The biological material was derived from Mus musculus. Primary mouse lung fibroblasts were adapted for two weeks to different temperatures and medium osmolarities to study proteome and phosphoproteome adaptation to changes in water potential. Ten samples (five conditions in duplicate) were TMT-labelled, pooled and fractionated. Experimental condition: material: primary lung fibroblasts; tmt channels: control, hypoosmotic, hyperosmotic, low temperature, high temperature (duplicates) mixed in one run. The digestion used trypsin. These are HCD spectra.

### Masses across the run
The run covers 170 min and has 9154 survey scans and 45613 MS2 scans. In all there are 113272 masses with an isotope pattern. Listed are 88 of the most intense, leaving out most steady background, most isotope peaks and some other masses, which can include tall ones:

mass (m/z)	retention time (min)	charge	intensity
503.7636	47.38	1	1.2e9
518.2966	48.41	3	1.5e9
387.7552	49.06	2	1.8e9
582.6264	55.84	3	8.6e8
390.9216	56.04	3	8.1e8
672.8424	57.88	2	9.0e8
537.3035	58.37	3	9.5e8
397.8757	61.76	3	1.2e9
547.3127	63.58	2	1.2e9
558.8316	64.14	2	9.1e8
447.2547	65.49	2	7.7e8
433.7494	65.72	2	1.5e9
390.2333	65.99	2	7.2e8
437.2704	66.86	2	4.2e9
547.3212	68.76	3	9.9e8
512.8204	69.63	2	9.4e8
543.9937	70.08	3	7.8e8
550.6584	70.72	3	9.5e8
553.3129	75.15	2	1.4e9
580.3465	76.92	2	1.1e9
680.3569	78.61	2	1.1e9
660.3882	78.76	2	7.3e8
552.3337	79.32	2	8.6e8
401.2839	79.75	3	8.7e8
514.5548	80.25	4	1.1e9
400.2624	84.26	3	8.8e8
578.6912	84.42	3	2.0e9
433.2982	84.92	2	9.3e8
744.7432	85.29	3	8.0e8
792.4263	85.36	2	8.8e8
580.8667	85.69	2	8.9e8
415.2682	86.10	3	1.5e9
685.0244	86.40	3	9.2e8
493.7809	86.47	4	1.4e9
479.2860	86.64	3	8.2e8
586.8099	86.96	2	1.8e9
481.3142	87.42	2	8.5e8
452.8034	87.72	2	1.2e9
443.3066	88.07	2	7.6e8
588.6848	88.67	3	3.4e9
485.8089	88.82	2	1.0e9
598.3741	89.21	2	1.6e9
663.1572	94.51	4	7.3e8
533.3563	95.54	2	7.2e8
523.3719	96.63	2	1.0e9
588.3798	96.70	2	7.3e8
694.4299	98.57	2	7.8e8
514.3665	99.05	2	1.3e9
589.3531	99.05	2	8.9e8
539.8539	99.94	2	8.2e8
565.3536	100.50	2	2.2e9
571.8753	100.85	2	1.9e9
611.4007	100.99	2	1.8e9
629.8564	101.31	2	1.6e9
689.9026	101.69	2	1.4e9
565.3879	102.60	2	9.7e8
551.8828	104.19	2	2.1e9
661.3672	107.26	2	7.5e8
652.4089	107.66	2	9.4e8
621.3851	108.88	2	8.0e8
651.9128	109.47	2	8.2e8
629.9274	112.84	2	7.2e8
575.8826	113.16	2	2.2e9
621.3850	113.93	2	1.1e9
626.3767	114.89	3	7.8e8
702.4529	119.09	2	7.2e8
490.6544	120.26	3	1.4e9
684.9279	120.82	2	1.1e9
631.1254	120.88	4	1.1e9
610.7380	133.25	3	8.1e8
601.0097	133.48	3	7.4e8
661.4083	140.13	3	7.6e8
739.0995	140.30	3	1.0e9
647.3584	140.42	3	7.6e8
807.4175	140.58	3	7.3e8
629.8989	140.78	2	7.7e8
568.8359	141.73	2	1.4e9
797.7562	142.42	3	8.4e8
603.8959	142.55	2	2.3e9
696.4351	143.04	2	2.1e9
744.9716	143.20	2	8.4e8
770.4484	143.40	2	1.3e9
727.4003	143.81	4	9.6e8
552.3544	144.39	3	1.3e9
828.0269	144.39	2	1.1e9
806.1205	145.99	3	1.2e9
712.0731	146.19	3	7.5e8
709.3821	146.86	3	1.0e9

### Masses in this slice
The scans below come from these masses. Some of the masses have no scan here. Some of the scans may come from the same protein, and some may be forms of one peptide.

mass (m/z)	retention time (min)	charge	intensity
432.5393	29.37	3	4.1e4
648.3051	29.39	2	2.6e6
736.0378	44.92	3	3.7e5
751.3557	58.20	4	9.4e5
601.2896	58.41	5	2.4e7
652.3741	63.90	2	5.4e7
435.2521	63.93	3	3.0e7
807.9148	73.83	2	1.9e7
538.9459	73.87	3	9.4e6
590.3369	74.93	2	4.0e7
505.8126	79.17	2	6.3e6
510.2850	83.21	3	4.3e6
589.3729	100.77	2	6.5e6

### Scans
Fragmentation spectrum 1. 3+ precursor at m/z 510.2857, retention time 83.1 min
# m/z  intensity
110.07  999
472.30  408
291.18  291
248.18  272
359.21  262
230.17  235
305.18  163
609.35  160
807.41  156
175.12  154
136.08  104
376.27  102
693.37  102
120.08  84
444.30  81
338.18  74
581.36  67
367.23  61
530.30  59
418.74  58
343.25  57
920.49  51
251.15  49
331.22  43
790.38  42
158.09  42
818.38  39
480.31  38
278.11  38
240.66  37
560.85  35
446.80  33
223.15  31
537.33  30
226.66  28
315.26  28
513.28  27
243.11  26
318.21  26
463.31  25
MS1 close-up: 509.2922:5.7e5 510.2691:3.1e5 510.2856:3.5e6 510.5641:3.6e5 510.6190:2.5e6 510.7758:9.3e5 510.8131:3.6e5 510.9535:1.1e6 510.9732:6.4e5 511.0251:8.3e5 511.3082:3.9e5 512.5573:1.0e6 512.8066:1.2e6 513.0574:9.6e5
Assignments:
110.07: immonium H
136.08: immonium Y
158.09: y1-NH3
175.12: y1
223.15: internal-LH-CO
230.17: tag ion
243.11: internal-NQ
251.15: internal-LH
278.11: internal-NY
305.18: b3²⁺
331.22: a1
359.21: b1
418.74: b5²⁺
444.30: a2
472.30: b2
513.28: y4-NH3
530.30: y4
581.36: a3
609.35: b3
693.37: y5
790.38: y6-NH3
807.41: y6
920.49: y7
Matches:
1. (tmt)-ELHLNYNQLR, almost certain, 99%

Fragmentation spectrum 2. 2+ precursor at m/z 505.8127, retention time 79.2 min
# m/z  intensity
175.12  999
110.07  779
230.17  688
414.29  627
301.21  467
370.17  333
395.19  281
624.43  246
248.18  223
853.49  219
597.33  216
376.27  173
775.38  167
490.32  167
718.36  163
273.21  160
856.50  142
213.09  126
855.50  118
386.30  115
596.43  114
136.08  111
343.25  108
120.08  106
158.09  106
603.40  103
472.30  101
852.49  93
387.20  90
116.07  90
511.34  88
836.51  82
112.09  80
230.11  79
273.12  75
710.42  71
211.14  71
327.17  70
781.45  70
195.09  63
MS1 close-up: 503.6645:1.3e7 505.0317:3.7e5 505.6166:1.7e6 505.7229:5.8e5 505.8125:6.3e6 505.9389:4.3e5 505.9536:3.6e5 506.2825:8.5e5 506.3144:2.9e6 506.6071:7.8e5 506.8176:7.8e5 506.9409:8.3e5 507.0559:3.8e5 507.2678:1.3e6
Assignments:
112.09: immonium R-NH3
158.09: y1-NH3
175.12: y1
211.14: internal-LP
213.09: internal-PD
230.17: tag ion
273.12: y2-NH3
273.21: a1
301.21: b1
370.17: y3-NH3
386.30: a2
387.20: y3
414.29: b2
511.34: b3
596.43: a4
597.33: y5
624.43: b4
710.42: y6
836.51: b6
Matches:
1. (tmt)-ALPLPDR, almost certain, 98%

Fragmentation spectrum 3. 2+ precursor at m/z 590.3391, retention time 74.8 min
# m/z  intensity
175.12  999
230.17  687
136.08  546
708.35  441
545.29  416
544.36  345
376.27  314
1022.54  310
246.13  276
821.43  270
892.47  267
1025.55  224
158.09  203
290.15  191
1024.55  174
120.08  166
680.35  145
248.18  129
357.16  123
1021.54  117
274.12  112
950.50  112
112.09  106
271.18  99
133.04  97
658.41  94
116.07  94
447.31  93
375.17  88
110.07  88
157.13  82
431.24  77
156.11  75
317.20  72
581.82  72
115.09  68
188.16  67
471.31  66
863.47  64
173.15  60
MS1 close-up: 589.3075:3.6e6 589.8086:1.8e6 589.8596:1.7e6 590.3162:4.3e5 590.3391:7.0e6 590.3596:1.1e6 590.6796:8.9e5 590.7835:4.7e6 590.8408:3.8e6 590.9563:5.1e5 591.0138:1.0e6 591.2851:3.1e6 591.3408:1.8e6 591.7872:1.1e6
Assignments:
112.09: immonium R-NH3
136.08: immonium Y
158.09: y1-NH3
175.12: y1
230.17: tag ion
271.18: y2-NH3
317.20: b1
431.24: b2
545.29: b3
581.82: parent-NH3²⁺
680.35: a4
708.35: b4
821.43: b5
863.47: y7
892.47: b6
Matches:
1. (tmt)-SNNYLALR, almost certain, 99%

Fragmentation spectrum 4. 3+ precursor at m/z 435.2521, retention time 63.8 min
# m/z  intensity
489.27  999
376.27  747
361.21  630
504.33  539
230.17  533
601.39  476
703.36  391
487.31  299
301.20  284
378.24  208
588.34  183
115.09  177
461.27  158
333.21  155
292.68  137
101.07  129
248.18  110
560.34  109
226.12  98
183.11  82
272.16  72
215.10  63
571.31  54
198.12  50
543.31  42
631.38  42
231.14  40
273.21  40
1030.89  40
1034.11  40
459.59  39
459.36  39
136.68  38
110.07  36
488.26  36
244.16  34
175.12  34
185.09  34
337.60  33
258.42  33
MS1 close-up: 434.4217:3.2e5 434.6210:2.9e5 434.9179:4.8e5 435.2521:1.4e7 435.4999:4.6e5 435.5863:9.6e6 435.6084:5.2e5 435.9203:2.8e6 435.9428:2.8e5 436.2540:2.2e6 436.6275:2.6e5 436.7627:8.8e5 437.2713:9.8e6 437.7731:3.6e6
Assignments:
101.07: immonium Q
198.12: internal-PQ-CO
215.10: internal-VD
226.12: internal-PQ
230.17: tag ion
244.16: y2-NH3²⁺
292.68: y3-NH3²⁺
301.20: y3²⁺
333.21: a1
361.21: b1
376.27: y1
461.27: a2
487.31: y2-NH3
489.27: b2
504.33: y2
560.34: a3
571.31: b3-NH3
588.34: b3
601.39: y3
703.36: b4
Matches:
1. (tmt)-MQVDPQK(tmt), almost certain, 99%

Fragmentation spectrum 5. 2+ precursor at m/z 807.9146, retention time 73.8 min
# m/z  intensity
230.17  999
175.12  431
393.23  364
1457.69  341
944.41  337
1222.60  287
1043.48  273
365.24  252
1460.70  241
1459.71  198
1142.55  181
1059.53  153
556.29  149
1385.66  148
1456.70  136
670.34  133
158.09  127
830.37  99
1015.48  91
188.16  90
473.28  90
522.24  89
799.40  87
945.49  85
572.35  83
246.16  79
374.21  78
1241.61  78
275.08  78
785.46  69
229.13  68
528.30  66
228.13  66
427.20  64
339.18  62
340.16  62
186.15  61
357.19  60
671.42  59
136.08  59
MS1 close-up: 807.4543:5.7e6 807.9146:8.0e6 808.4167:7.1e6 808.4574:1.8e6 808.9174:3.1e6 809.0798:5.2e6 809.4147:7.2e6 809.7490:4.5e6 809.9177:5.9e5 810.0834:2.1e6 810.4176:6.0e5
Assignments:
136.08: immonium Y
158.09: y1-NH3
175.12: y1
228.13: internal-VQ
229.13: y2-NH3
230.17: tag ion
246.16: y2
275.08: internal-NC(cam)
357.19: y3-NH3
365.24: a1
374.21: y3
393.23: b1
473.28: y4
528.30: a2
556.29: b2
572.35: y5
670.34: b3
671.42: y6
785.46: y7
799.40: parent-NH3²⁺
830.37: b4
944.41: b5
945.49: y8
1015.48: a6
1043.48: b6
1059.53: y9
1142.55: b7
1222.60: y10
1241.61: b8
Matches:
1. (tmt)-YYNC(cam)NVVVQAR, almost certain, 99%

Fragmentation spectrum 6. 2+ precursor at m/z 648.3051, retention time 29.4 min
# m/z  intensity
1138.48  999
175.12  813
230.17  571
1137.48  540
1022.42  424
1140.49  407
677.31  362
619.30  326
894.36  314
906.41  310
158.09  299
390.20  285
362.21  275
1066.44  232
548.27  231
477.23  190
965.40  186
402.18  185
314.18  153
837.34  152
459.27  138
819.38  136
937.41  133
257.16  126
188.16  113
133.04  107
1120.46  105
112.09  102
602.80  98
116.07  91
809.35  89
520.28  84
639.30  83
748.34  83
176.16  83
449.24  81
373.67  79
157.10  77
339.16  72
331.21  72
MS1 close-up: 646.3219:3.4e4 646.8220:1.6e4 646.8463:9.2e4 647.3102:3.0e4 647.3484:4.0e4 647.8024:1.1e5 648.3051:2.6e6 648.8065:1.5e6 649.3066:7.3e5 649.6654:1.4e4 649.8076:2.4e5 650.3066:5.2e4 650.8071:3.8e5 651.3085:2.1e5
Assignments:
112.09: immonium R-NH3
133.04: immonium C(cam)
157.10: internal-GV
158.09: y1-NH3
175.12: y1
230.17: tag ion
257.16: y2-NH3
314.18: y3-NH3
331.21: y3
362.21: a1
390.20: b1
449.24: a2
459.27: y5
477.23: b2
520.28: a3
548.27: b3
619.30: y6
639.30: parent-H2O²⁺
677.31: b4
748.34: y7
809.35: a5
819.38: y8
837.34: b5
894.36: b6
906.41: y9
937.41: a7
965.40: b7
1022.42: b8
Matches:
1. (tmt)-C(cam)SAEC(cam)GAGVR, almost certain, 99%

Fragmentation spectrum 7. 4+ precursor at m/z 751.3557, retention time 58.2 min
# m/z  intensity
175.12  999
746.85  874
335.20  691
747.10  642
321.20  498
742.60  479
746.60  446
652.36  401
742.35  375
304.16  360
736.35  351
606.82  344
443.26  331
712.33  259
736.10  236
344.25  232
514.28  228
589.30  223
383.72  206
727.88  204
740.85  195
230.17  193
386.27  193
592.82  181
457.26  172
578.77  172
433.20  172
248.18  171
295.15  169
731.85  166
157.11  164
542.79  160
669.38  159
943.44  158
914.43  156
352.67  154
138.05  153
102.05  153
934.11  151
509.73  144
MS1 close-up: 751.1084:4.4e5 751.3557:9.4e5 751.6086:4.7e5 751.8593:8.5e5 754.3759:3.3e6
Assignments:
102.05: immonium E
157.11: y1-H2O
175.12: y1
230.17: tag ion
295.15: y4²⁺
304.16: y2
335.20: b4²⁺
352.67: y5²⁺
383.72: b5²⁺
386.27: b1
433.20: y3
457.26: b6²⁺
509.73: y8²⁺
514.28: b7²⁺
542.79: b8²⁺
589.30: y4
606.82: b9²⁺
652.36: b4-NH3
669.38: b4
727.88: b11²⁺
746.85: parent-H2O⁴⁺
747.10: parent-NH3⁴⁺
914.43: b14²⁺
943.44: b22³⁺
Matches:
1. (tmt)-RPGEPFNGQLEEEDR(cit)GQEDREER, more likely than not, 65%
2. (tmt)-RPGEPFNGQLEEEDRGQ(deam)EDREER, less likely, 15%
3. (tmt)-RPGEPFNGQLEEEDRGQEDREER picked at isotope +1, less likely, 5%

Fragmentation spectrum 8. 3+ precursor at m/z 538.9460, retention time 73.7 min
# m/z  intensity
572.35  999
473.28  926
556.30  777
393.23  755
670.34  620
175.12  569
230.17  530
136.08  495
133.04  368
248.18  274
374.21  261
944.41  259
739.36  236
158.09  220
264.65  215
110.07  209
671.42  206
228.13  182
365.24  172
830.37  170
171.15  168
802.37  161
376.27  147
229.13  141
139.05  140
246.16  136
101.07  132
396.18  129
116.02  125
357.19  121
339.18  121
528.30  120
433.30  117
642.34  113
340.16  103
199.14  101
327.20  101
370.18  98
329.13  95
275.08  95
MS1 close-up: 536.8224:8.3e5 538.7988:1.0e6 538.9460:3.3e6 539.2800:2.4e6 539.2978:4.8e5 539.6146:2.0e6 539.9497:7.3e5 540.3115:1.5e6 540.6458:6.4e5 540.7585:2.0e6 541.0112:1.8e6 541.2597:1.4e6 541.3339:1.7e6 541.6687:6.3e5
The same neutral mass as scan 5, in a different charge state and at about the same time. The peaks in common include that scan's b4, b5, y1, y2, y3, y4, y5 and y6.
Assignments:
101.07: immonium Q
133.04: immonium C(cam)
136.08: immonium Y
158.09: y1-NH3
171.15: internal-VV-CO
175.12: y1
199.14: internal-VV
228.13: internal-VQ
229.13: y2-NH3
230.17: tag ion
246.16: y2
275.08: internal-NC(cam)
327.20: internal-VVQ
357.19: y3-NH3
365.24: a1
374.21: y3
393.23: b1
473.28: y4
528.30: a2
556.30: b2
572.35: y5
642.34: a3
670.34: b3
671.42: y6
802.37: a4
830.37: b4
944.41: b5
Matches:
1. (tmt)-YYNC(cam)NVVVQAR, almost certain, 99%

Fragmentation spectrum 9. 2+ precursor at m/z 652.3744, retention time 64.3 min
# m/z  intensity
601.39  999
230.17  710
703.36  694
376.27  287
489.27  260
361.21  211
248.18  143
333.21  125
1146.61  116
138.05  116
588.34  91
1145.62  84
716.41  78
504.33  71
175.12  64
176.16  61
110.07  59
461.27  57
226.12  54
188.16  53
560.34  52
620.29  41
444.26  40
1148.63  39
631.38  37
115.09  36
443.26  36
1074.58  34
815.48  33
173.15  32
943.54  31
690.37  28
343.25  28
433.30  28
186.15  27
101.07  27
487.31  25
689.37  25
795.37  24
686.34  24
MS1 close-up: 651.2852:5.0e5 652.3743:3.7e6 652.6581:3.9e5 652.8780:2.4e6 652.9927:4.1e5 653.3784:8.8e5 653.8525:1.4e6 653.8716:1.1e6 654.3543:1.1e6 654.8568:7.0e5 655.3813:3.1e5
Same neutral mass as scan 4, at another charge. Recurring here: that scan's b1, b2, b3, b4, y1, y2 and y3.
Assignments:
101.07: immonium Q
226.12: internal-PQ
230.17: tag ion
333.21: a1
361.21: b1
376.27: y1
461.27: a2
487.31: y2-NH3
489.27: b2
504.33: y2
560.34: a3
588.34: b3
601.39: y3
686.34: b4-NH3
703.36: b4
716.41: y4
815.48: y5
943.54: y6
Matches:
1. (tmt)-MQVDPQK(tmt), almost certain, 99%

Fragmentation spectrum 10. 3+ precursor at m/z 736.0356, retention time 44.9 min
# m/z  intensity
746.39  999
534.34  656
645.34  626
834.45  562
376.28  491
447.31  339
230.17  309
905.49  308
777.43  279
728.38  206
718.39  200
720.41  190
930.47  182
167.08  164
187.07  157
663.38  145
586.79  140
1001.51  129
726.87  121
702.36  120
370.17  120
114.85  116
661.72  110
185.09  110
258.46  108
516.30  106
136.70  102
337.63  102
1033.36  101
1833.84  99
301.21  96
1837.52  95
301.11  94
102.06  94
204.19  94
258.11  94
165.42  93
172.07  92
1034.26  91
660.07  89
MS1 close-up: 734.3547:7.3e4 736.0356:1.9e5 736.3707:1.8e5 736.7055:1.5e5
Assignments:
102.06: immonium E
167.08: internal-PS-H2O
172.07: internal-NG
185.09: internal-PS
187.07: internal-GE
230.17: tag ion
258.11: internal-GEA
301.11: internal-NGE
301.21: b1
370.17: internal-PSAN
376.28: y1
447.31: y2
516.30: b4
534.34: y3
645.34: b5
663.38: y4
718.39: a6
720.41: y5
728.38: b6-H2O
746.39: b6
777.43: y6
834.45: y7
905.49: y8
930.47: b8
1001.51: b9
Matches:
1. (tmt)-AGGTETPSANGEAGGGESAK(tmt), almost certain, 99%

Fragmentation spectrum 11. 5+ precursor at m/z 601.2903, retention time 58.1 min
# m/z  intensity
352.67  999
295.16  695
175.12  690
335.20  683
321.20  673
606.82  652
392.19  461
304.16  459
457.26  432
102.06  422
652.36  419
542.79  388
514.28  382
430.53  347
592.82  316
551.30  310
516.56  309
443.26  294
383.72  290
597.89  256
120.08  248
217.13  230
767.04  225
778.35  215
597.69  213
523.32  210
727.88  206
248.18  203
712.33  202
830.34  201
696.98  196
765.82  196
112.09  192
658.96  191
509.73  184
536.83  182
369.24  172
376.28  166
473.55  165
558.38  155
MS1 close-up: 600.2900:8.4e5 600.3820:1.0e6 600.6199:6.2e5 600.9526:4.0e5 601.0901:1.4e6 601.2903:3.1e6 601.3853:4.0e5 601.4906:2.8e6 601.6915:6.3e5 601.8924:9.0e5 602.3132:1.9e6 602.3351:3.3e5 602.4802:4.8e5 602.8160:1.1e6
Assignments:
102.06: immonium E
112.09: immonium R-NH3
120.08: immonium F
175.12: y1
295.16: y4²⁺
304.16: y2
335.20: b4²⁺
352.67: y5²⁺
383.72: b5²⁺
392.19: y9³⁺
430.53: y10³⁺
457.26: b6²⁺
473.55: y11³⁺
509.73: y8²⁺
514.28: b7²⁺
516.56: y12³⁺
523.32: b3-NH3
542.79: b8²⁺
597.69: parent-NH3⁵⁺
597.89: parent-NH3⁵⁺ iso1
606.82: b9²⁺
652.36: b4-NH3
658.96: y16³⁺
696.98: y17³⁺
727.88: b11²⁺
765.82: y12-NH3²⁺
778.35: y19³⁺
830.34: y13-NH3²⁺
Matches:
1. (tmt)-RPGEPFNGQLEEEDRGQEDREER picked at isotope +1, almost certain, 99%

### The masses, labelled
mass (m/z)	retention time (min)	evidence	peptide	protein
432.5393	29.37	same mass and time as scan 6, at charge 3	(tmt)-C(cam)SAEC(cam)GAGVR	Thsd4
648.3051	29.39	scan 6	(tmt)-C(cam)SAEC(cam)GAGVR	Thsd4
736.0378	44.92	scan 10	(tmt)-AGGTETPSANGEAGGGESAK(tmt)	Dnajb12
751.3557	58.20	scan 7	(tmt)-RPGEPFNGQLEEEDR(cit)GQEDREER (modification uncertain)	Thsd4
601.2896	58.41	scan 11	(tmt)-RPGEPFNGQLEEEDRGQEDREER picked at isotope +1	Thsd4
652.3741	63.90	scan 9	(tmt)-MQVDPQK(tmt)	Slc25a3
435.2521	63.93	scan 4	(tmt)-MQVDPQK(tmt)	Slc25a3
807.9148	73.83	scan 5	(tmt)-YYNC(cam)NVVVQAR	Thsd4
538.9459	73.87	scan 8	(tmt)-YYNC(cam)NVVVQAR	Thsd4
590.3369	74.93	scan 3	(tmt)-SNNYLALR	Thsd4
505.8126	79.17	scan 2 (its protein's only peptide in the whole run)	(tmt)-ALPLPDR	Asb6 (rests on one peptide)
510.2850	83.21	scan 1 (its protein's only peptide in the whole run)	(tmt)-ELHLNYNQLR	Cnot6 (rests on one peptide)
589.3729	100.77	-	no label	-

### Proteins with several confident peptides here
- Scans 3, 5, 6, 7, 8 and 11: 4 peptides of Thrombospondin type-1 domain-containing protein 4 (Thsd4, Q3UTY6). These scans cover residues 448-455, 542-564, 806-815 and 979-989 of its 1018 residues.